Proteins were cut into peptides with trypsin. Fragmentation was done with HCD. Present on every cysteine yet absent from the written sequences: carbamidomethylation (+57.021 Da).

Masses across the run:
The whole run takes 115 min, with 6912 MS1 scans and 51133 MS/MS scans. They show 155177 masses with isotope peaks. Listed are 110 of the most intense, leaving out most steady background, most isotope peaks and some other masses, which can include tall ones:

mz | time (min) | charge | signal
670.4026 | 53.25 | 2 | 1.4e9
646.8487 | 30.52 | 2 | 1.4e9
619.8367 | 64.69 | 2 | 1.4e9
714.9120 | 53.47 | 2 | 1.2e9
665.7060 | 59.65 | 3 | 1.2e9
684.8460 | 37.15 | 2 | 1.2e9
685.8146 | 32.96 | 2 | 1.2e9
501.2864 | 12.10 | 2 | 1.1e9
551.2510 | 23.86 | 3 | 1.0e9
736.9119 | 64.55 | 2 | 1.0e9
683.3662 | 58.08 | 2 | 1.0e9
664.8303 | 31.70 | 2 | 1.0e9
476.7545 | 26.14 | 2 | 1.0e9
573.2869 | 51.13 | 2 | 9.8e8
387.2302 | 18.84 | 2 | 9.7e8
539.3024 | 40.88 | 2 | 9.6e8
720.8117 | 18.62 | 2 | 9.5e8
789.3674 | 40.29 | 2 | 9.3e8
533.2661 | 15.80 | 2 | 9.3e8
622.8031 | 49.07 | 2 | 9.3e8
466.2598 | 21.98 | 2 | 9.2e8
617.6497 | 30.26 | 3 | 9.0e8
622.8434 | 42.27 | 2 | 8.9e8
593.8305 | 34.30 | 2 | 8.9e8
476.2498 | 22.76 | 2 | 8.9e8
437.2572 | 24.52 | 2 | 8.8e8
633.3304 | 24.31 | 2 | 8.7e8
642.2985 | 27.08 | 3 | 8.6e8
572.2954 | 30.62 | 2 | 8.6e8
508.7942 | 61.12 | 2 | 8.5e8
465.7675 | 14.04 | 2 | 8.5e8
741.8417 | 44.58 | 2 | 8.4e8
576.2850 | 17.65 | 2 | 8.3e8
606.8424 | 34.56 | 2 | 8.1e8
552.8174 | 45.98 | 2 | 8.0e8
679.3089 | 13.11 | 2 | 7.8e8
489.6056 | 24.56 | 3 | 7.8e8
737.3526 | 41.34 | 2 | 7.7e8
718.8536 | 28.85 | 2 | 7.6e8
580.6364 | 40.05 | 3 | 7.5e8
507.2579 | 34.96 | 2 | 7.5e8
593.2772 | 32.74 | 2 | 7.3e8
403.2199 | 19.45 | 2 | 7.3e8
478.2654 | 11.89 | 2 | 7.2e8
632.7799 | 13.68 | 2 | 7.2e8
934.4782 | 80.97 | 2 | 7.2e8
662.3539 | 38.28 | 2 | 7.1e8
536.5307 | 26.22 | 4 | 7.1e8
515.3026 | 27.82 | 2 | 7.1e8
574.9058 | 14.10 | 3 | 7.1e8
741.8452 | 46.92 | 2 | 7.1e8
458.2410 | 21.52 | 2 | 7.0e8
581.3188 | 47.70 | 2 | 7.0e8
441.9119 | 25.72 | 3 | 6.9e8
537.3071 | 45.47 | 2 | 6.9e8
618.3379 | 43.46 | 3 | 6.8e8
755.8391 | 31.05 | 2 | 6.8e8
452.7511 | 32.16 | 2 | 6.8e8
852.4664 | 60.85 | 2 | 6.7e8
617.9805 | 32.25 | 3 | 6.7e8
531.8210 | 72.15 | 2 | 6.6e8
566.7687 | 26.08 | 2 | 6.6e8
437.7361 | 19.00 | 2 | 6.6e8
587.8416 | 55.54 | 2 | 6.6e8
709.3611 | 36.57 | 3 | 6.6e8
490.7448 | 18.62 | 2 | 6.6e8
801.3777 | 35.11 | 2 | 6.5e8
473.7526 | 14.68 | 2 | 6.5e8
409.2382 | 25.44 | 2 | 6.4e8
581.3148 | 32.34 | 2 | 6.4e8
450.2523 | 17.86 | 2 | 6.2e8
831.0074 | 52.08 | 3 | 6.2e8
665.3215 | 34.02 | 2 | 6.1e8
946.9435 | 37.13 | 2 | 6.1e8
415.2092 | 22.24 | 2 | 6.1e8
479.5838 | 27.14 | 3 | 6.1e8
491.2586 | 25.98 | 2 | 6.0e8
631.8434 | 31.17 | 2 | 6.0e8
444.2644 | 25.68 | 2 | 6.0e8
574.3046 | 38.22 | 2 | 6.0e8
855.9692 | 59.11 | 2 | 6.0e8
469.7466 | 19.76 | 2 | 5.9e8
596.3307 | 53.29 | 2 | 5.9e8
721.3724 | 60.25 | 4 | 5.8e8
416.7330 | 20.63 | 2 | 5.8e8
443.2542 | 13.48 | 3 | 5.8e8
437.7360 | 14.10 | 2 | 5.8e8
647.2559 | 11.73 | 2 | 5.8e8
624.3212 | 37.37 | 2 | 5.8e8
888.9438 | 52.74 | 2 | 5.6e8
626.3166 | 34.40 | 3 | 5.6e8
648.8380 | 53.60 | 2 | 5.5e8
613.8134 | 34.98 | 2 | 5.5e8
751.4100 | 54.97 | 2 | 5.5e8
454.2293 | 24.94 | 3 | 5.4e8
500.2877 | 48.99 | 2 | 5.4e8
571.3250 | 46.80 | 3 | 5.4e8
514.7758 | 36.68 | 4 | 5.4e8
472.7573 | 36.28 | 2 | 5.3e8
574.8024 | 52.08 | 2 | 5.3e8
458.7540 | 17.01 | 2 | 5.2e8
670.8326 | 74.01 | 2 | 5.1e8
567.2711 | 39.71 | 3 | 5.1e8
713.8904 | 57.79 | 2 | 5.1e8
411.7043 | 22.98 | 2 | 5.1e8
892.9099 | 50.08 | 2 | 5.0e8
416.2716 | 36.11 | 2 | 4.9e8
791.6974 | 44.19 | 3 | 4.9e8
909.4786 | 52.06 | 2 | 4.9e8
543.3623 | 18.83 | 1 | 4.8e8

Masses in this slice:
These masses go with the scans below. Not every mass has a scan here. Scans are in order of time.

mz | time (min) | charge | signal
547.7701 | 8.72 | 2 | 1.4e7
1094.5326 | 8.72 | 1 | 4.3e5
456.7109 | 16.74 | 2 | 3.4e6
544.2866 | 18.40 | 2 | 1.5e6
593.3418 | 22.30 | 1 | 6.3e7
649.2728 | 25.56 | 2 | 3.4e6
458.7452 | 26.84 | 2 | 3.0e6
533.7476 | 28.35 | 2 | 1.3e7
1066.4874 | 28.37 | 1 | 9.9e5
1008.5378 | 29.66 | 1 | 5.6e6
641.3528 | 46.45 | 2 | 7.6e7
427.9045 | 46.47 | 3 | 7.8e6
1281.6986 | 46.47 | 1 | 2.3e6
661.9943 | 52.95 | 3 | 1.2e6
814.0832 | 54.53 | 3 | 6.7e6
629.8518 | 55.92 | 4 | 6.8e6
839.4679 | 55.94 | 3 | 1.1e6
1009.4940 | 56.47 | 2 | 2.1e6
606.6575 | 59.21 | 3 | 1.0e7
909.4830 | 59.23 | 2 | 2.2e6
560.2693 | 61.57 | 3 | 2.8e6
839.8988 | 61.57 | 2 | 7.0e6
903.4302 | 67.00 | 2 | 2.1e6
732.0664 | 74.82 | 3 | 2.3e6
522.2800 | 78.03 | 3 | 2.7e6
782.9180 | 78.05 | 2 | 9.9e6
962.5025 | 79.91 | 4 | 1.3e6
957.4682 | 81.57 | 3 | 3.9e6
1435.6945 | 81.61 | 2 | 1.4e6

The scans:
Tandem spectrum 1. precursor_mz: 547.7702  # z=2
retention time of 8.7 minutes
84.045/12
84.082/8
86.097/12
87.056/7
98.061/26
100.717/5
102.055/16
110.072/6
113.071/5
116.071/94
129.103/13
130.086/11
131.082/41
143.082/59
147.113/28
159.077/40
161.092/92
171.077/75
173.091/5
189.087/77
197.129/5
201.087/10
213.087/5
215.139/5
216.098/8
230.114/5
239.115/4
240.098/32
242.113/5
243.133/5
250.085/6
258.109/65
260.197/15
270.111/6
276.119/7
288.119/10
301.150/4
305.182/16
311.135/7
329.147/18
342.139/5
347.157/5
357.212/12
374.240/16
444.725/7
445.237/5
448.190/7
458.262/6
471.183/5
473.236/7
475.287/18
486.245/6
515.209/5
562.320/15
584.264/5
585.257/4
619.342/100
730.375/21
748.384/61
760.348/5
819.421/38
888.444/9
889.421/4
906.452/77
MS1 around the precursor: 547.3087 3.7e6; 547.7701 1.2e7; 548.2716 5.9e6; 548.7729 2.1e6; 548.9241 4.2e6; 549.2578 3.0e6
Peaks accounted for: [(84.05, "imm(E-H2O)"), (84.08, "imm(K-NH3)"), (86.10, "imm(L/I)"), (87.06, "imm(N)"), (102.06, "imm(E)"), (129.10, "y1-H2O"), (130.09, "y1-NH3"), (131.08, "internal SA-CO"), (147.11, "y1"), (159.08, "internal SA"), (161.09, "a2"), (171.08, "b2-H2O"), (173.09, "internal AE-CO"), (189.09, "b2"), (201.09, "internal AE"), (216.10, "internal TN"), (258.11, "b3-H2O"), (260.20, "y2"), (270.11, "internal SAE-H2O"), (276.12, "b3"), (288.12, "internal SAE"), (329.15, "b4-H2O"), (347.16, "b4"), (357.21, "y3-NH3"), (374.24, "y3"), (444.73, "y9-H2O²⁺"), (458.26, "y4-NH3"), (475.29, "y4"), (515.21, "b6-H2O"), (562.32, "y5"), (619.34, "y6"), (730.38, "y7-H2O"), (748.38, "y7"), (819.42, "y8"), (888.44, "y9-H2O"), (889.42, "y9-NH3"), (906.45, "y9")]
Best match: STSAEGSTNLK, 99%

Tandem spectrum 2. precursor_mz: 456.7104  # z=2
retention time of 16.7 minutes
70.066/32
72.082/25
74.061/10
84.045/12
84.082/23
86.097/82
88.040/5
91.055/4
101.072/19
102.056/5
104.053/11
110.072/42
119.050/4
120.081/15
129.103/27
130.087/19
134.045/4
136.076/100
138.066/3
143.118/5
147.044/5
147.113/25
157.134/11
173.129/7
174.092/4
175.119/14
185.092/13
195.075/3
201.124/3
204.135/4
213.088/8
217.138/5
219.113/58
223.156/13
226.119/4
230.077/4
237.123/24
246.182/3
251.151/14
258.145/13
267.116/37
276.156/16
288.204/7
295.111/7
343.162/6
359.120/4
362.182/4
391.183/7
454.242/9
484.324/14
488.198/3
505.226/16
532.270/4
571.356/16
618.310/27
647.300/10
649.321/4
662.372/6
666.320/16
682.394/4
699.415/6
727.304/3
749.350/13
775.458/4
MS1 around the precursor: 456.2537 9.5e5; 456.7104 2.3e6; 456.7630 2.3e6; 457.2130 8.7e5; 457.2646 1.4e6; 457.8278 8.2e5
Peaks accounted for: [(84.05, "imm(E-H2O)"), (84.08, "imm(K-NH3)"), (86.10, "imm(L/I)"), (88.04, "imm(D)"), (102.06, "imm(E)"), (104.05, "imm(M)"), (129.10, "y1-H2O"), (130.09, "y1-NH3"), (136.08, "imm(Y)"), (147.11, "y1"), (230.08, "internal ND"), (258.15, "y2-H2O"), (267.12, "a2"), (276.16, "y2"), (295.11, "b2"), (343.16, "internal IND"), (359.12, "internal NDE"), (391.18, "y3"), (488.20, "y4-NH3"), (505.23, "y4"), (618.31, "y5"), (749.35, "y6")]
Best match: YMINDEK, 99%

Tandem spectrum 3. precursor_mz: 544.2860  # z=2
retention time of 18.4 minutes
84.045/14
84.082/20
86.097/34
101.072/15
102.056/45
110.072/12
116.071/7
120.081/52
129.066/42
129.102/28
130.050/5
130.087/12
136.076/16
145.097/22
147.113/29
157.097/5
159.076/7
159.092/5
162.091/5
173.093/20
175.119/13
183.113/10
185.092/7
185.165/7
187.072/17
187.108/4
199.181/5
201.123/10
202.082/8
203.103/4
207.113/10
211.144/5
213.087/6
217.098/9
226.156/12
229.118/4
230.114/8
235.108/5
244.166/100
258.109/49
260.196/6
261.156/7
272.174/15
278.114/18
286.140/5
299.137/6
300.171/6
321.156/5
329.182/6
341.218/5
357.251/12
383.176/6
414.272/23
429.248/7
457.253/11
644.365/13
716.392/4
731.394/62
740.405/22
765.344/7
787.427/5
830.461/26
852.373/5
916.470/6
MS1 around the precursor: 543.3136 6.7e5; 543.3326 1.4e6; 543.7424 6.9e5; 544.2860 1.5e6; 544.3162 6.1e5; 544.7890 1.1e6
Peaks accounted for: [(84.05, "imm(E-H2O)"), (84.08, "imm(K-NH3)"), (86.10, "imm(L/I)"), (101.07, "a2"), (102.06, "imm(E)"), (129.07, "b2"), (129.10, "y1-H2O"), (130.09, "y1-NH3"), (147.11, "y1"), (230.11, "a3"), (258.11, "b3"), (260.20, "y2"), (286.14, "internal GEV"), (357.25, "y3"), (414.27, "y4"), (644.37, "y6"), (731.39, "y7"), (830.46, "y8")]
Best match: AGEVSTEGPLK, 99%

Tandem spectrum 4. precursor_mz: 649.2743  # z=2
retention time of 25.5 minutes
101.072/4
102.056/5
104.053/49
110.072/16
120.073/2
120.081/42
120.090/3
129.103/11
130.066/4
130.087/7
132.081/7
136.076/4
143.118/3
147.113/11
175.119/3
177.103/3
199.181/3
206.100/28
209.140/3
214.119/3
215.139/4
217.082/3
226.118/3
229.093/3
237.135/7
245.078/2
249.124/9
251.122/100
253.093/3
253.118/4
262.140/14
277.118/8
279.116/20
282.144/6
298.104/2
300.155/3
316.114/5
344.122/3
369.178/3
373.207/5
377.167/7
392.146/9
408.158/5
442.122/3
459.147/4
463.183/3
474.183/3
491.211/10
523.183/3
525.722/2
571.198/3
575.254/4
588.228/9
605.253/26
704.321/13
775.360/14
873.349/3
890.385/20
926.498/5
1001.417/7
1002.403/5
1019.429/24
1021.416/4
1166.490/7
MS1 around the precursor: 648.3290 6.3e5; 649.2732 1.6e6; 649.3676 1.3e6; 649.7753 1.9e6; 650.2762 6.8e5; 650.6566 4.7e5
Peaks accounted for: [(102.06, "imm(E)"), (104.05, "imm(M)"), (120.08, "imm(F)"), (129.10, "y1-H2O"), (130.09, "y1-NH3"), (147.11, "y1"), (214.12, "internal VN"), (217.08, "internal ED-CO"), (229.09, "internal NN"), (245.08, "internal ED"), (249.12, "internal FE-CO"), (251.12, "a2"), (262.14, "y2"), (277.12, "internal FE"), (279.12, "b2"), (298.10, "internal EDA-H2O"), (316.11, "internal EDA"), (344.12, "internal NND"), (377.17, "y3"), (392.15, "internal FED"), (408.16, "b3"), (459.15, "internal NNDD"), (463.18, "internal FEDA"), (474.18, "y4-NH3"), (491.21, "y4"), (523.18, "b4"), (588.23, "y5-NH3"), (605.25, "y5"), (704.32, "y6"), (775.36, "y7"), (890.39, "y8"), (1001.42, "y9-H2O"), (1002.40, "y9-NH3"), (1019.43, "y9"), (1166.49, "y10")]
Best match: MFEDAVNNDDK, 99%

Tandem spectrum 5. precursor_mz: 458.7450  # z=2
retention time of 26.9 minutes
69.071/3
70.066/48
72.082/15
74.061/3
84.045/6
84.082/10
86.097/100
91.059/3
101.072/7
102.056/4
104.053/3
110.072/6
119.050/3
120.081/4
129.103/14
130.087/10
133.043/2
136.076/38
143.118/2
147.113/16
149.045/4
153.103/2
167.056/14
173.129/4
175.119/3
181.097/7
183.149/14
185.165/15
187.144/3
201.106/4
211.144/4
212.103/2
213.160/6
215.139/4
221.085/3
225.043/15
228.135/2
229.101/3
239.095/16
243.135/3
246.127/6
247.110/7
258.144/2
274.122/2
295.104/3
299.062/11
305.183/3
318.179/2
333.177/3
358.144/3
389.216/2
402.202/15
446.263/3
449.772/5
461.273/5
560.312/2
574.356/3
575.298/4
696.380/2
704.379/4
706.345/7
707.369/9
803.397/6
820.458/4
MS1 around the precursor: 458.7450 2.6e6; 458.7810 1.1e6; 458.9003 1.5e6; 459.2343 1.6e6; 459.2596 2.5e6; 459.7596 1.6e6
Peaks accounted for: [(70.07, "imm(P)"), (84.05, "imm(E-H2O)"), (84.08, "imm(K-NH3)"), (86.10, "imm(L/I)"), (102.06, "imm(E)"), (104.05, "imm(M)"), (129.10, "y1-H2O"), (130.09, "y1-NH3"), (147.11, "y1"), (183.15, "a2"), (201.11, "internal PM-CO"), (211.14, "b2"), (215.14, "internal EI-CO"), (229.10, "internal PM"), (243.14, "internal EI"), (258.14, "y2-H2O"), (333.18, "y3"), (358.14, "internal PME"), (402.20, "y7²⁺"), (446.26, "y4"), (706.35, "y6"), (803.40, "y7")]
Best match: IPMEIGEK, 99%

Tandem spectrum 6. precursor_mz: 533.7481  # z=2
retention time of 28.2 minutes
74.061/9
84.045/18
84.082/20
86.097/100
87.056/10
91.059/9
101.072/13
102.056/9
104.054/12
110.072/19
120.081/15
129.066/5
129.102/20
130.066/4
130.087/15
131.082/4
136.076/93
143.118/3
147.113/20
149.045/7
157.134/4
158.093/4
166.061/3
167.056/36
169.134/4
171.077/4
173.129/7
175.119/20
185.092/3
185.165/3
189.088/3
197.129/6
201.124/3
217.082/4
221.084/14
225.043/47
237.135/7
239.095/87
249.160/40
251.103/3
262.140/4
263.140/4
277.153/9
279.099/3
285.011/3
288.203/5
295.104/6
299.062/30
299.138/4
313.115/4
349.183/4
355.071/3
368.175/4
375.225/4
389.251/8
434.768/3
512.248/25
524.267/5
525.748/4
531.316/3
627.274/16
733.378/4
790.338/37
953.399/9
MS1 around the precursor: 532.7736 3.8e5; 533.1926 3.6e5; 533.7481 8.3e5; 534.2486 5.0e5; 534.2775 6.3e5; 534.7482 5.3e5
Peaks accounted for: [(86.10, "imm(L/I)"), (136.08, "imm(Y)"), (158.09, "y1-NH3"), (175.12, "y1"), (249.16, "a2"), (277.15, "b2"), (349.18, "y3"), (512.25, "y4"), (627.27, "y5"), (790.34, "y6"), (953.40, "y7")]
Best match: LYYDYSSR, 99%

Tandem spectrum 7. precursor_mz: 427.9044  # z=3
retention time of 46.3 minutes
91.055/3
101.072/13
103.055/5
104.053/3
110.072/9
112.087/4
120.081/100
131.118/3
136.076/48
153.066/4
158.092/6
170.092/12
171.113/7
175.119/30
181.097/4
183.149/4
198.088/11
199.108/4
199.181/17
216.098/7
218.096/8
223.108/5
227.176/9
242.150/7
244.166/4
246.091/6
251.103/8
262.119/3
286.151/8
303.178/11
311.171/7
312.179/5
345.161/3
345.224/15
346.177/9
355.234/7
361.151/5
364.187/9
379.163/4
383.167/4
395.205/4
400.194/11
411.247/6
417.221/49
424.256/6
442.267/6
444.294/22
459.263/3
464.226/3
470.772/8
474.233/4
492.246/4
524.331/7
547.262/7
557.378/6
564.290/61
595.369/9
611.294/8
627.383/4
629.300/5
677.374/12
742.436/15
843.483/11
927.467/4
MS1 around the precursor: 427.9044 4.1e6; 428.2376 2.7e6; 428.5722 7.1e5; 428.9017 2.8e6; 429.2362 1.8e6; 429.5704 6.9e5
Peaks accounted for: [(101.07, "imm(Q)"), (112.09, "imm(R-NH3)"), (120.08, "imm(F)"), (136.08, "imm(Y)"), (158.09, "y1-NH3"), (175.12, "y1"), (198.09, "internal QS-H2O"), (199.18, "a2"), (216.10, "internal QS"), (223.11, "internal SY-CO"), (227.18, "b2"), (242.15, "internal LQ"), (251.10, "internal SY"), (262.12, "internal FN"), (286.15, "y2-NH3"), (303.18, "y2"), (346.18, "internal SYL-H2O"), (355.23, "b3"), (361.15, "internal QSY-H2O"), (364.19, "internal SYL"), (379.16, "internal QSY"), (400.19, "y3-NH3"), (417.22, "y3"), (424.26, "b4-H2O"), (442.27, "b4"), (492.25, "internal LQSY"), (547.26, "y4-NH3"), (564.29, "y4"), (677.37, "y5"), (927.47, "y7")]
Best match: ILQSYLFNQR, 99%
Looks chimeric with: NMVPTFALVHR (3+), giving b2 246.09, y2 312.18, b3 345.16, y3 411.25, y4 524.33, y5 595.37, y6 742.44, y7 843.48

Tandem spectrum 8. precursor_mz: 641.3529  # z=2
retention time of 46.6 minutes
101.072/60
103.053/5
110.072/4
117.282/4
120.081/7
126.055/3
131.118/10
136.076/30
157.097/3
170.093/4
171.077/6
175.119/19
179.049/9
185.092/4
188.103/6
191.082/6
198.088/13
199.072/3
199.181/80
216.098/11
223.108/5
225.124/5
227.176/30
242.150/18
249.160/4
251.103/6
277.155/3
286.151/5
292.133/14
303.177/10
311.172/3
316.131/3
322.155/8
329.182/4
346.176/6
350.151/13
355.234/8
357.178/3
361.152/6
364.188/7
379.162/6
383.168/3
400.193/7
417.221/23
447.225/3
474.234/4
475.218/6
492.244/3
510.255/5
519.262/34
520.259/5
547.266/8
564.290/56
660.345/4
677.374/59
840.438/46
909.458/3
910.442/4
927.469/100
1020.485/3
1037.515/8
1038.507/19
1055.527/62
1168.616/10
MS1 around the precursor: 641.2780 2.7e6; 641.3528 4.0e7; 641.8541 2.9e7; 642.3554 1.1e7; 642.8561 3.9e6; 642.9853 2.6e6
Same neutral mass as scan 7, at another charge and at about the same time. Shared peaks include that scan's b2, b3, y1, y2, y3, y4, y5 and y7.
Peaks accounted for: [(101.07, "imm(Q)"), (120.08, "imm(F)"), (136.08, "imm(Y)"), (175.12, "y1"), (188.10, "internal QS-CO"), (198.09, "internal QS-H2O"), (199.18, "a2"), (216.10, "internal QS"), (223.11, "internal SY-CO"), (227.18, "b2"), (242.15, "internal LQ"), (249.16, "internal YL-CO"), (251.10, "internal SY"), (277.16, "internal YL"), (286.15, "y2-NH3"), (303.18, "y2"), (311.17, "internal LQS-H2O"), (329.18, "internal LQS"), (346.18, "internal SYL-H2O"), (355.23, "b3"), (361.15, "internal QSY-H2O"), (364.19, "internal SYL"), (379.16, "internal QSY"), (400.19, "y3-NH3"), (417.22, "y3"), (492.24, "internal LQSY"), (519.26, "y8-H2O²⁺"), (547.27, "y4-NH3"), (564.29, "y4"), (660.35, "y5-NH3"), (677.37, "y5"), (840.44, "y6"), (909.46, "y7-H2O"), (910.44, "y7-NH3"), (927.47, "y7"), (1037.52, "y8-H2O"), (1038.51, "y8-NH3"), (1055.53, "y8"), (1168.62, "y9")]
Best match: ILQSYLFNQR, 99%

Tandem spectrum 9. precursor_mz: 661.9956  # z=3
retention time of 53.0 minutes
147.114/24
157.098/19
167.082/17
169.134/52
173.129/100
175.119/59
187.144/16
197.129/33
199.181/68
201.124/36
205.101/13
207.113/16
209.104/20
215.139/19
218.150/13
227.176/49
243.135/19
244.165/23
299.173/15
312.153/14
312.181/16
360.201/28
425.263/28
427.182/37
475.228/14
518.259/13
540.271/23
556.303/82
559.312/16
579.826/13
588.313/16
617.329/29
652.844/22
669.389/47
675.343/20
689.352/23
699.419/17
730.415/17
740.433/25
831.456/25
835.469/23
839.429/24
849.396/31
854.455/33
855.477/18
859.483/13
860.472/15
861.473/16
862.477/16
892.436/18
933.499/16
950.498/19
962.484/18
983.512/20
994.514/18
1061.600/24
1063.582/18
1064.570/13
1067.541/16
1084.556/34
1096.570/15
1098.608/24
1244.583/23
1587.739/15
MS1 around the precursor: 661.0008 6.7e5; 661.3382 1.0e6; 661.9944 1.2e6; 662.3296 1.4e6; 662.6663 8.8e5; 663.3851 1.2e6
Peaks accounted for: [(173.13, "a2"), (175.12, "y1"), (201.12, "b2"), (299.17, "internal NAI"), (312.15, "internal PVD"), (312.18, "y2"), (425.26, "y3"), (427.18, "internal PVDD"), (540.27, "internal PVDDL"), (556.30, "y4"), (669.39, "y5"), (740.43, "y6"), (854.46, "y7"), (892.44, "y15²⁺"), (983.51, "y8"), (1067.54, "y9-NH3"), (1084.56, "y9"), (1244.58, "y10"), (1587.74, "y13")]
Best match: SLPVDDLCTENAIMLHR, 99%

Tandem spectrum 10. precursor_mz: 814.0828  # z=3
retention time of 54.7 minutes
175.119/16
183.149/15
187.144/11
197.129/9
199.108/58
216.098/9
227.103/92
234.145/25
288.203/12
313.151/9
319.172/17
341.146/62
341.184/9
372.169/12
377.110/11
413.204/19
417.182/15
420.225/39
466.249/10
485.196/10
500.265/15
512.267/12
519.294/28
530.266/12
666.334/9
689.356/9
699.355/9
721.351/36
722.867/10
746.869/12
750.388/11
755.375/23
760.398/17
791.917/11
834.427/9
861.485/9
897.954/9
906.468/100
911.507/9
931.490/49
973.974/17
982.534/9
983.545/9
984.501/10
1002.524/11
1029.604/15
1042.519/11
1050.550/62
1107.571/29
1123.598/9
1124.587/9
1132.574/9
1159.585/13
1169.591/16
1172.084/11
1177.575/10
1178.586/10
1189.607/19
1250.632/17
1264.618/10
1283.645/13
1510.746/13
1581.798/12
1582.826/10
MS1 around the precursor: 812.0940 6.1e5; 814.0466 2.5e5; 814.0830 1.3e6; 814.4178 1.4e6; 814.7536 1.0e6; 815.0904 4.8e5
Peaks accounted for: [(199.11, "a2"), (227.10, "b2"), (234.15, "y2"), (313.15, "a3"), (341.15, "b3"), (413.20, "internal PISD"), (420.23, "y3"), (466.25, "y8²⁺"), (519.29, "y4"), (689.36, "b13-H2O²⁺"), (721.35, "y6"), (746.87, "b14-NH3²⁺"), (750.39, "b7"), (755.38, "b14²⁺"), (931.49, "y8"), (1050.55, "y19²⁺"), (1107.57, "y20²⁺"), (1123.60, "b10"), (1132.57, "y10"), (1172.08, "y21²⁺")]
Best match: PENPGVRPLYQGSNPISDVWSK, 99%

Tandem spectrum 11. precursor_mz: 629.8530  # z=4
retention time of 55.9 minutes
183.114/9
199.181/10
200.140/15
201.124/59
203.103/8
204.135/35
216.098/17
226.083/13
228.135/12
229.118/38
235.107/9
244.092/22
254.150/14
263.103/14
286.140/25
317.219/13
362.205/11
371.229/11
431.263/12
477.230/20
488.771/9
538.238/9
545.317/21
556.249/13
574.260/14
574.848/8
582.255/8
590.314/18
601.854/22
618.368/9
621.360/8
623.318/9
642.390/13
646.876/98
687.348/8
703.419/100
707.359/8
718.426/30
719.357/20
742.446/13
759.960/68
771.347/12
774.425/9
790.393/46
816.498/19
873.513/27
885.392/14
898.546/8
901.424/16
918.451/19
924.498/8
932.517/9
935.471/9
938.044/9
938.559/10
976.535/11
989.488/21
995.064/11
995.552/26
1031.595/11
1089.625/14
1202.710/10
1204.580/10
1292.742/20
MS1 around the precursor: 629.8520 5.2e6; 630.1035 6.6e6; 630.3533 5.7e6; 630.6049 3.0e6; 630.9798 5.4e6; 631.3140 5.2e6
Peaks accounted for: [(200.14, "internal NL-CO"), (201.12, "a2"), (204.14, "y2"), (216.10, "internal EN-CO"), (226.08, "internal EN-H2O"), (228.14, "internal NL"), (229.12, "b2"), (244.09, "internal EN"), (286.14, "b3"), (317.22, "y3"), (371.23, "internal LIGS"), (431.26, "y4"), (574.85, "y10²⁺"), (618.37, "y11²⁺"), (646.88, "y12²⁺"), (703.42, "y13²⁺"), (742.45, "y7"), (759.96, "y14²⁺"), (771.35, "b7"), (816.50, "y15²⁺"), (885.39, "b8"), (898.55, "y8"), (938.04, "y17²⁺"), (995.06, "y18²⁺"), (1292.74, "y12")]
Best match: VEGLENENLLIGSHLRPTINIGK, 99%

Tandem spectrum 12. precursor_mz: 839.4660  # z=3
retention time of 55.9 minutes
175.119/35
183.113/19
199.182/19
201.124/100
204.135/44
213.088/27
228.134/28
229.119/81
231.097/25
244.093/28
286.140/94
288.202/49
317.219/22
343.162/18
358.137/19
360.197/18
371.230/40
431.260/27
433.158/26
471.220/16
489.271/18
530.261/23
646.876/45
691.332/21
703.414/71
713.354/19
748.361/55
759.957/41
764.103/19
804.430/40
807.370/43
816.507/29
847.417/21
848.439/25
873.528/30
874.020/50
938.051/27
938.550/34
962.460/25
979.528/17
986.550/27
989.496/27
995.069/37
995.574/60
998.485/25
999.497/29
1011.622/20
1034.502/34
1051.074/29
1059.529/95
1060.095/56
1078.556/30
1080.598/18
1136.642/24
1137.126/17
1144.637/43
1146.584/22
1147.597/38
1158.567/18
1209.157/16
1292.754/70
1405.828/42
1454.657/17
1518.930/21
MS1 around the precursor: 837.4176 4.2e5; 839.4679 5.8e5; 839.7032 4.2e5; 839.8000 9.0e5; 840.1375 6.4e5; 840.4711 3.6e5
Same neutral mass as scan 11, at another charge and at about the same time. Shared peaks include that scan's y4, y12, y12²⁺, y13²⁺, y14²⁺, y15²⁺, y17²⁺ and y18²⁺.
Peaks accounted for: [(201.12, "a2"), (204.14, "y2"), (228.13, "internal NL"), (229.12, "b2"), (244.09, "internal EN"), (286.14, "b3"), (317.22, "y3"), (358.14, "internal NEN"), (371.23, "internal LIGS"), (431.26, "y4"), (471.22, "internal NENL"), (646.88, "y12²⁺"), (703.41, "y13²⁺"), (759.96, "y14²⁺"), (816.51, "y15²⁺"), (873.53, "y16²⁺"), (938.05, "y17²⁺"), (938.55, "y17²⁺ M+1"), (986.55, "y18-NH3²⁺"), (995.07, "y18²⁺"), (995.57, "y18²⁺ M+1"), (998.49, "b9"), (999.50, "b9 M+1"), (1011.62, "y9"), (1051.07, "y19-NH3²⁺"), (1144.64, "y21²⁺"), (1209.16, "y22²⁺"), (1292.75, "y12"), (1405.83, "y13"), (1518.93, "y14")]
Best match: VEGLENENLLIGSHLRPTINIGK, 99%

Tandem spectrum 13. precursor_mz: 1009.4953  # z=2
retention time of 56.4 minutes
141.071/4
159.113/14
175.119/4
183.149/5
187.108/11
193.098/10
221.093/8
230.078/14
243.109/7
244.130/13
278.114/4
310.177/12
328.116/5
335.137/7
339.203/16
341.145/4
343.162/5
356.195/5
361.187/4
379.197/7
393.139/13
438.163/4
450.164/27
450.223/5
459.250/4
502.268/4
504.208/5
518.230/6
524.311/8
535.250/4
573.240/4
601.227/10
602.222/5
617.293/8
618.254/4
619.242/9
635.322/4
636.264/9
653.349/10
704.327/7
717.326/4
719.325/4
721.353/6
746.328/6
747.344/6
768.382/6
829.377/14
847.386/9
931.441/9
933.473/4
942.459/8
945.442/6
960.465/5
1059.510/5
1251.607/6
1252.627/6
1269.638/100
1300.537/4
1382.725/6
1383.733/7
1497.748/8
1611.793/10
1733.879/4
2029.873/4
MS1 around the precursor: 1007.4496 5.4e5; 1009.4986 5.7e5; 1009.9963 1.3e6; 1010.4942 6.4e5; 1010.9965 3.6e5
Peaks accounted for: [(159.11, "a2"), (187.11, "b2"), (193.10, "internal GY-CO"), (221.09, "internal GY"), (230.08, "internal ND"), (244.13, "b3"), (278.11, "internal YN"), (310.18, "y2"), (335.14, "internal GYN"), (339.20, "internal PLQ"), (343.16, "internal NDI"), (393.14, "internal YND"), (450.16, "internal GYND"), (502.27, "internal PLQY"), (504.21, "b5-NH3"), (524.31, "y4"), (617.29, "internal PLQYD"), (618.25, "b6-H2O"), (619.24, "b6-NH3"), (635.32, "y10²⁺"), (636.26, "b6"), (653.35, "y5"), (768.38, "y6"), (829.38, "b8-NH3"), (931.44, "y7"), (942.46, "b9-NH3"), (1059.51, "y8"), (1269.64, "y10"), (1382.73, "y11"), (1383.73, "y11 M+1"), (1497.75, "y12"), (1611.79, "y13")]
Best match: SVGYNDIPLQYDETIYK, 99%

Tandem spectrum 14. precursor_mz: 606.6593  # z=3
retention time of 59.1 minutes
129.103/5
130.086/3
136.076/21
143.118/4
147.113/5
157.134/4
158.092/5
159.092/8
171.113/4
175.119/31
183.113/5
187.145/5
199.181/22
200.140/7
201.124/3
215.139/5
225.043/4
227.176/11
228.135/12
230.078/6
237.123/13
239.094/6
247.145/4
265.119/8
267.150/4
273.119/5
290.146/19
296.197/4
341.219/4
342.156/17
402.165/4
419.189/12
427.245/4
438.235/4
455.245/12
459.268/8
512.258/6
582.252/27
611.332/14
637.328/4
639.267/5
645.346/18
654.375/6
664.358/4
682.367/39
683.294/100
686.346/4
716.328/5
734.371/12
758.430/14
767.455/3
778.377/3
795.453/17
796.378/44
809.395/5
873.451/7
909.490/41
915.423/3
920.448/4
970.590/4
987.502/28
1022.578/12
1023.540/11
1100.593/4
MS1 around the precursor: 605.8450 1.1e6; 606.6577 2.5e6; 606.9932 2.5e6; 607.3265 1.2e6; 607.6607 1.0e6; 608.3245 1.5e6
Peaks accounted for: [(136.08, "imm(Y)"), (143.12, "internal LG-CO"), (158.09, "y1-NH3"), (171.11, "internal LG"), (175.12, "y1"), (187.15, "internal IT-CO"), (199.18, "internal LI-CO"), (200.14, "internal IN-CO"), (215.14, "internal IT"), (227.18, "internal LI"), (228.14, "internal IN"), (237.12, "internal TY-CO"), (265.12, "internal TY"), (273.12, "y2-NH3"), (290.15, "y2"), (341.22, "internal INL"), (342.16, "b3"), (402.17, "y3-NH3"), (419.19, "y3"), (427.25, "a4"), (455.25, "b4"), (512.26, "b5"), (582.25, "y4"), (611.33, "b6"), (645.35, "y11-NH3²⁺"), (654.38, "a7"), (664.36, "b7-H2O"), (682.37, "b7"), (683.29, "y5"), (767.46, "a8"), (778.38, "y6-H2O"), (795.45, "b8"), (796.38, "y6"), (909.49, "b9"), (1022.58, "b10")]
Best match: FGHLGVAINLITYEDR, 99%

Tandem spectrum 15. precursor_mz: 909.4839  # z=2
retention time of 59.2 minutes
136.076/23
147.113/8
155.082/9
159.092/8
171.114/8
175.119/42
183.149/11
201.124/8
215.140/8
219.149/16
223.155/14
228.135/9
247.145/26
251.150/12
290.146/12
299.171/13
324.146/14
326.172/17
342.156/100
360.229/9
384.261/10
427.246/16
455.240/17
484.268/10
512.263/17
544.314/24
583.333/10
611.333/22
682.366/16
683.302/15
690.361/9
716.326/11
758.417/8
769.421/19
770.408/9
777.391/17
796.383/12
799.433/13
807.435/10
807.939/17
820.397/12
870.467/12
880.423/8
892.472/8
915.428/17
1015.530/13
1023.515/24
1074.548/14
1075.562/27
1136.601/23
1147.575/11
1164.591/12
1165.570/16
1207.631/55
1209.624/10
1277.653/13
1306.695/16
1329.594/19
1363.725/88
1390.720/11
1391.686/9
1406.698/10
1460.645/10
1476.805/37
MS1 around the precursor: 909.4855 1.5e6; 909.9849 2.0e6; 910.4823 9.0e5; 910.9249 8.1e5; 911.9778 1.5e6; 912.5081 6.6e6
Same neutral mass as scan 14, at another charge and at about the same time. Shared peaks include that scan's b4, b5, b6, b7, y1, y2, y5 and y6.
Peaks accounted for: [(136.08, "imm(Y)"), (171.11, "internal LG"), (175.12, "y1"), (215.14, "internal IT"), (223.16, "internal HL-CO"), (228.14, "internal IN"), (251.15, "internal HL"), (290.15, "y2"), (299.17, "internal AIN"), (324.15, "b3-H2O"), (342.16, "b3"), (427.25, "a4"), (455.24, "b4"), (484.27, "a5"), (512.26, "b5"), (583.33, "a6"), (611.33, "b6"), (682.37, "b7"), (683.30, "y5"), (796.38, "y6"), (807.44, "y14²⁺"), (807.94, "y14²⁺ M+1"), (892.47, "b9-NH3"), (1023.52, "y8"), (1136.60, "y9"), (1207.63, "y10"), (1306.70, "y11"), (1363.73, "y12"), (1476.81, "y13")]
Best match: FGHLGVAINLITYEDR, 99%
Looks chimeric with: VFLMGEEVAQYDGAYK (2+), giving y1 147.11, b2 247.15, b3 360.23, y6 716.33, y8 915.43, y12 1329.59, y13 1460.65

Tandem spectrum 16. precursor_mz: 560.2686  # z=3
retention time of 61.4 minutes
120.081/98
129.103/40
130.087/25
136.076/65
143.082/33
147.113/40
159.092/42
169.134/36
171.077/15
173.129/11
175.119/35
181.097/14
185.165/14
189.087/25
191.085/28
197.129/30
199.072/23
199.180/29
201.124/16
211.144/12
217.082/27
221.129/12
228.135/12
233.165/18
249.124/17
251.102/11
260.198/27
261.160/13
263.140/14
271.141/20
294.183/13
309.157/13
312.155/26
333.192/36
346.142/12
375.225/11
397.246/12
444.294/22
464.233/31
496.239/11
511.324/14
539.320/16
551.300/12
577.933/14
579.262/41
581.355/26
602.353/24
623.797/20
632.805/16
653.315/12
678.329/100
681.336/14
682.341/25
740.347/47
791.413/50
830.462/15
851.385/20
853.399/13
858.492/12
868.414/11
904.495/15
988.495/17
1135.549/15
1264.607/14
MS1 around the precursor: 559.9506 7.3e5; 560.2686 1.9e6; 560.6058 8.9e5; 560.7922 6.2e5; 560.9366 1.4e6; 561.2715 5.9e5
Peaks accounted for: [(120.08, "imm(F)"), (136.08, "imm(Y)"), (175.12, "y1"), (191.09, "a2"), (444.29, "y4"), (581.36, "y5"), (623.80, "y10-H2O²⁺"), (632.81, "y10²⁺"), (682.34, "y11²⁺"), (988.50, "y8"), (1135.55, "y9"), (1264.61, "y10")]
Best match: SMPVEFDYEHGLVR, 99%

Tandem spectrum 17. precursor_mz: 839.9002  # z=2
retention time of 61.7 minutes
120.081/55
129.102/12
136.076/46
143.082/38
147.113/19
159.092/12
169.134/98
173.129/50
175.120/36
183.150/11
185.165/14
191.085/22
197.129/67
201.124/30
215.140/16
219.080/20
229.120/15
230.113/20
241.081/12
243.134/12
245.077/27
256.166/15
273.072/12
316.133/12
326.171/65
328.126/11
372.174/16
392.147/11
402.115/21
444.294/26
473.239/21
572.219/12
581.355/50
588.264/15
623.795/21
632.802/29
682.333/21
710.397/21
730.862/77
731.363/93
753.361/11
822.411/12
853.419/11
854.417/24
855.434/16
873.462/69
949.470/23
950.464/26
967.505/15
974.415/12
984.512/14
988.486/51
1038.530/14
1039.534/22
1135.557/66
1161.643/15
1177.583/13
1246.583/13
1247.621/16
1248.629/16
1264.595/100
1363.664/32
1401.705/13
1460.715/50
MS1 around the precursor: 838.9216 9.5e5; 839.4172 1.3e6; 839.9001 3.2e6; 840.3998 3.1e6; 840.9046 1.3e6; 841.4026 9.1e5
The same neutral mass as scan 16, in a different charge state and at about the same time. Recurring here: that scan's y1, y4, y5, y8, y9, y10, y10²⁺ and y11²⁺.
Peaks accounted for: [(120.08, "imm(F)"), (136.08, "imm(Y)"), (169.13, "internal PV-CO"), (175.12, "y1"), (191.09, "a2"), (197.13, "internal PV"), (201.12, "internal VE-CO"), (219.08, "b2"), (229.12, "internal VE"), (316.13, "b3"), (326.17, "internal PVE"), (392.15, "internal EFD"), (444.29, "y4"), (473.24, "internal PVEF"), (581.36, "y5"), (588.26, "internal PVEFD"), (623.80, "y10-H2O²⁺"), (632.80, "y10²⁺"), (682.33, "y11²⁺"), (710.40, "y6"), (730.86, "y12²⁺"), (731.36, "y12²⁺ M+1"), (873.46, "y7"), (988.49, "y8"), (1135.56, "y9"), (1246.58, "y10-H2O"), (1264.60, "y10"), (1363.66, "y11"), (1460.72, "y12")]
Best match: SMPVEFDYEHGLVR, 99%

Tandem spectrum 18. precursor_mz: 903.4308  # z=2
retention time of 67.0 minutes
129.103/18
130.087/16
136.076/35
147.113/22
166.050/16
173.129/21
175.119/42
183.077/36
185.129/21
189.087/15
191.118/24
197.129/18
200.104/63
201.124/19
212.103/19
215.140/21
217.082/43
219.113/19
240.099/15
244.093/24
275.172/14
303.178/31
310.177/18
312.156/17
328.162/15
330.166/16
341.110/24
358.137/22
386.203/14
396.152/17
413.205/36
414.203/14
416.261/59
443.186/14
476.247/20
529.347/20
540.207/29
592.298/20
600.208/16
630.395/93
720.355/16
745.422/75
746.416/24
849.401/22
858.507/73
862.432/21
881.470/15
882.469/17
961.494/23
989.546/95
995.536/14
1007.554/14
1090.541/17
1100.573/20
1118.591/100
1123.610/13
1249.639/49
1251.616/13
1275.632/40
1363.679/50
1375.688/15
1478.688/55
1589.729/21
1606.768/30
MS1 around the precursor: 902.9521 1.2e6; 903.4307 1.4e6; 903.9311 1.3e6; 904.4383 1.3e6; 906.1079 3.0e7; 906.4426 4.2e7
Peaks accounted for: [(175.12, "y1"), (183.08, "b2-NH3"), (197.13, "internal TI-H2O"), (200.10, "b2"), (215.14, "internal TI"), (244.09, "internal QD"), (303.18, "y2"), (328.16, "b3"), (358.14, "internal QDN"), (416.26, "y3"), (443.19, "b4"), (529.35, "y4"), (540.21, "b5-NH3"), (630.40, "y5"), (745.42, "y6"), (858.51, "y7"), (989.55, "y8"), (1100.57, "y9-H2O"), (1118.59, "y9"), (1249.64, "y10"), (1363.68, "y11"), (1478.69, "y12"), (1589.73, "y13-NH3"), (1606.77, "y13")]
Best match: AQQDNMEMLDTILQR, 99%
Looks chimeric with: SEITVNAQLEQSTEQK (2+), giving y1 147.11, b2 217.08, y2 275.17, b3 330.17, y5 592.30, y6 720.36, y7 849.40, y9 1090.54

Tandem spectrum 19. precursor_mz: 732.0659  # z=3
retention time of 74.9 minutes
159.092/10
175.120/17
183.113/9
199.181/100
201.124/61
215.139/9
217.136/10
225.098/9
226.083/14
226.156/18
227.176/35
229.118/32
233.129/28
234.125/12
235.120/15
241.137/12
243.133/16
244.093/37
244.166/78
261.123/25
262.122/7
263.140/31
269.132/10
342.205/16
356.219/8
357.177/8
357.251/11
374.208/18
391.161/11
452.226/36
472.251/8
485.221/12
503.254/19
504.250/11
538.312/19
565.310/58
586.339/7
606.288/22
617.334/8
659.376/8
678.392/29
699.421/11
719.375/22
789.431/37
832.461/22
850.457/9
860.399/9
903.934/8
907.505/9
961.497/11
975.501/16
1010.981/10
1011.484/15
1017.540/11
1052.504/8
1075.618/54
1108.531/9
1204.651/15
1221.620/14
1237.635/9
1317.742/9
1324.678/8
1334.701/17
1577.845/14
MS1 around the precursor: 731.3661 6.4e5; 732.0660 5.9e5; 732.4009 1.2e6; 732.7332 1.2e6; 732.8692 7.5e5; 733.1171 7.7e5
Peaks accounted for: [(199.18, "a2"), (226.16, "y2-H2O"), (227.18, "b2"), (244.17, "y2"), (356.22, "b3"), (357.18, "internal IEN"), (357.25, "y3"), (374.21, "internal PYL"), (391.16, "internal ENF"), (503.25, "internal PYLE"), (504.25, "internal IENF"), (538.31, "y9²⁺"), (606.29, "internal PHLEE"), (617.33, "b5"), (659.38, "y11²⁺"), (719.38, "internal PHLEEI"), (789.43, "y13²⁺"), (975.50, "y16-H2O²⁺"), (1075.62, "y9"), (1204.65, "y10"), (1317.74, "y11")]
Best match: LIENFPYLEPHLEEILPK, 90%

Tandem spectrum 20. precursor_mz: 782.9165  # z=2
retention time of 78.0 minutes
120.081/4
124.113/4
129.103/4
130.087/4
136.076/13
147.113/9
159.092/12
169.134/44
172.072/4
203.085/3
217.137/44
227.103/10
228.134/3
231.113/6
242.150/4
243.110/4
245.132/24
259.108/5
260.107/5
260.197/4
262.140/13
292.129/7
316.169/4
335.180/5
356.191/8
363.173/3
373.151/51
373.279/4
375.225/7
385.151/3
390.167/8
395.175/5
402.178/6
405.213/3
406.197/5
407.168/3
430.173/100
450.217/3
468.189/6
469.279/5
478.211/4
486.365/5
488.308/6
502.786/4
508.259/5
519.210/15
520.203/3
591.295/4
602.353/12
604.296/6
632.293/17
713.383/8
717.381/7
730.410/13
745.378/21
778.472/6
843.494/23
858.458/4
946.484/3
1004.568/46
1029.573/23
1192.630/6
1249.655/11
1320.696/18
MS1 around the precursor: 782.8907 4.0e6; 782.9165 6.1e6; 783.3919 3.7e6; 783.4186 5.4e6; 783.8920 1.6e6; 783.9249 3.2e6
Peaks accounted for: [(129.10, "y1-H2O"), (130.09, "y1-NH3"), (136.08, "imm(Y)"), (147.11, "y1"), (159.09, "imm(W)"), (217.14, "a2"), (245.13, "b2"), (260.11, "internal MAG"), (262.14, "y2"), (292.13, "internal AGY"), (316.17, "b3"), (356.19, "internal LQN"), (375.23, "y3"), (469.28, "internal LQNL"), (478.21, "internal AGYW"), (488.31, "y4"), (591.30, "internal YWLQ"), (602.35, "y5"), (713.38, "y6-NH3"), (730.41, "y6"), (843.49, "y7"), (1029.57, "y8"), (1192.63, "y9"), (1249.66, "y10"), (1320.70, "y11")]
Best match: LMAGYWLQNLIDK, 99%

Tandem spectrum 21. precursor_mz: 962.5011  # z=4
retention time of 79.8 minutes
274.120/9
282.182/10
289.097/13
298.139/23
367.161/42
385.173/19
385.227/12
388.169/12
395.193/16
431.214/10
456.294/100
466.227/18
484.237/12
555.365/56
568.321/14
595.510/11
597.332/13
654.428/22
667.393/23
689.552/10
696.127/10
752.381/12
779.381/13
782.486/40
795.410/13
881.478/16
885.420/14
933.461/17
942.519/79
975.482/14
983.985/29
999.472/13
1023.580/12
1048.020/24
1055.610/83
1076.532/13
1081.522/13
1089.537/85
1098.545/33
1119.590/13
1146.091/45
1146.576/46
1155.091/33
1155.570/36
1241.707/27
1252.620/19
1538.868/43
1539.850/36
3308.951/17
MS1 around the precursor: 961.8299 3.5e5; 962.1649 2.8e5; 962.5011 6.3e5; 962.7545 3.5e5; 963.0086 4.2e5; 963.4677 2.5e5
Peaks accounted for: [(274.12, "internal IC"), (282.18, "internal PIA"), (289.10, "internal CQ"), (298.14, "internal PEA"), (385.17, "internal PEAS"), (456.29, "y4"), (555.37, "y5"), (568.32, "b5"), (654.43, "y6"), (667.39, "b6"), (782.49, "y7"), (795.41, "b15²⁺"), (881.48, "b8"), (933.46, "b17²⁺"), (942.52, "y8"), (975.48, "b18-NH3²⁺"), (983.99, "b18²⁺"), (1023.58, "b10"), (1048.02, "b19²⁺"), (1055.61, "y9"), (1089.54, "b20-H2O²⁺"), (1098.55, "b20²⁺"), (1119.59, "b11-H2O"), (1146.09, "b21-H2O²⁺"), (1146.58, "b21-NH3²⁺"), (1155.09, "b21²⁺"), (1241.71, "y11"), (1252.62, "b12")]
Best match: IGFIHVDVAANDVHTFETQTIPEASVICQVVPIAR, 99%

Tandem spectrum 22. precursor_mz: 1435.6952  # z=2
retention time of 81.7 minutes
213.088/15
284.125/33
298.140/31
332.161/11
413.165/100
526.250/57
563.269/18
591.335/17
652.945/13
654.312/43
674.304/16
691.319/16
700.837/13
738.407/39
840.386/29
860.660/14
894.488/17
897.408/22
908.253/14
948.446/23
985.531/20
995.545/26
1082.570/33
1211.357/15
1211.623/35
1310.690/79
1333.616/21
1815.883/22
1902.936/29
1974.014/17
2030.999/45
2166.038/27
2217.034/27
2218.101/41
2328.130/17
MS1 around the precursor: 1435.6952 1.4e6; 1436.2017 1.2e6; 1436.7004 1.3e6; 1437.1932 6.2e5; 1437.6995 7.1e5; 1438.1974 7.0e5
Peaks accounted for: [(213.09, "b2"), (284.13, "b3"), (298.14, "internal PAE"), (413.17, "b4"), (526.25, "b5"), (591.34, "y5"), (654.31, "b6"), (738.41, "y6"), (840.39, "b7"), (894.49, "y8"), (897.41, "b8"), (995.55, "y9"), (1082.57, "y10"), (1211.62, "y11"), (1310.69, "y12"), (1815.88, "y17"), (1902.94, "y18"), (2031.00, "y20"), (2217.03, "y21"), (2328.13, "y22-NH3")]
Best match: DPAEIQWGASGADYVVESTGVFTTIEK, 99%

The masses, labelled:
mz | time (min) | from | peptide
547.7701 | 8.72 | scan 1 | STSAEGSTNLK
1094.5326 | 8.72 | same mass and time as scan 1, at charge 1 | STSAEGSTNLK
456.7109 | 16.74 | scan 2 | YMINDEK
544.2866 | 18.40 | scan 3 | AGEVSTEGPLK
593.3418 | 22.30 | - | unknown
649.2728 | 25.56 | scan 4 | MFEDAVNNDDK
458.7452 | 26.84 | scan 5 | IPMEIGEK
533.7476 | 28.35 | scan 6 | LYYDYSSR
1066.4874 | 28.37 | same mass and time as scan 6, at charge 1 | LYYDYSSR
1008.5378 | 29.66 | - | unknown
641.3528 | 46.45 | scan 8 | ILQSYLFNQR
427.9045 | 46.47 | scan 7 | ILQSYLFNQR
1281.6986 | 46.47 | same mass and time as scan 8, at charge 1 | ILQSYLFNQR
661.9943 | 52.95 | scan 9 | SLPVDDLCTENAIMLHR
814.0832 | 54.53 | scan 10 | PENPGVRPLYQGSNPISDVWSK
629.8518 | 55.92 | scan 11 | VEGLENENLLIGSHLRPTINIGK
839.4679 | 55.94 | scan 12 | VEGLENENLLIGSHLRPTINIGK
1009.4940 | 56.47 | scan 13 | SVGYNDIPLQYDETIYK
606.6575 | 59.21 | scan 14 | FGHLGVAINLITYEDR
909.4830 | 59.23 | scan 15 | FGHLGVAINLITYEDR
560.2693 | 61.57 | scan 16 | SMPVEFDYEHGLVR
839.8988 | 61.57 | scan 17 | SMPVEFDYEHGLVR
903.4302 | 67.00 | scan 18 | AQQDNMEMLDTILQR
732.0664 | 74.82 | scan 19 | LIENFPYLEPHLEEILPK
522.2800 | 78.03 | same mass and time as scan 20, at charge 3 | LMAGYWLQNLIDK
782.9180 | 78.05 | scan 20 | LMAGYWLQNLIDK
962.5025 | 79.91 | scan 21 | IGFIHVDVAANDVHTFETQTIPEASVICQVVPIAR
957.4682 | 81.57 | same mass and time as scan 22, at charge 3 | DPAEIQWGASGADYVVESTGVFTTIEK
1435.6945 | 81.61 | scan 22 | DPAEIQWGASGADYVVESTGVFTTIEK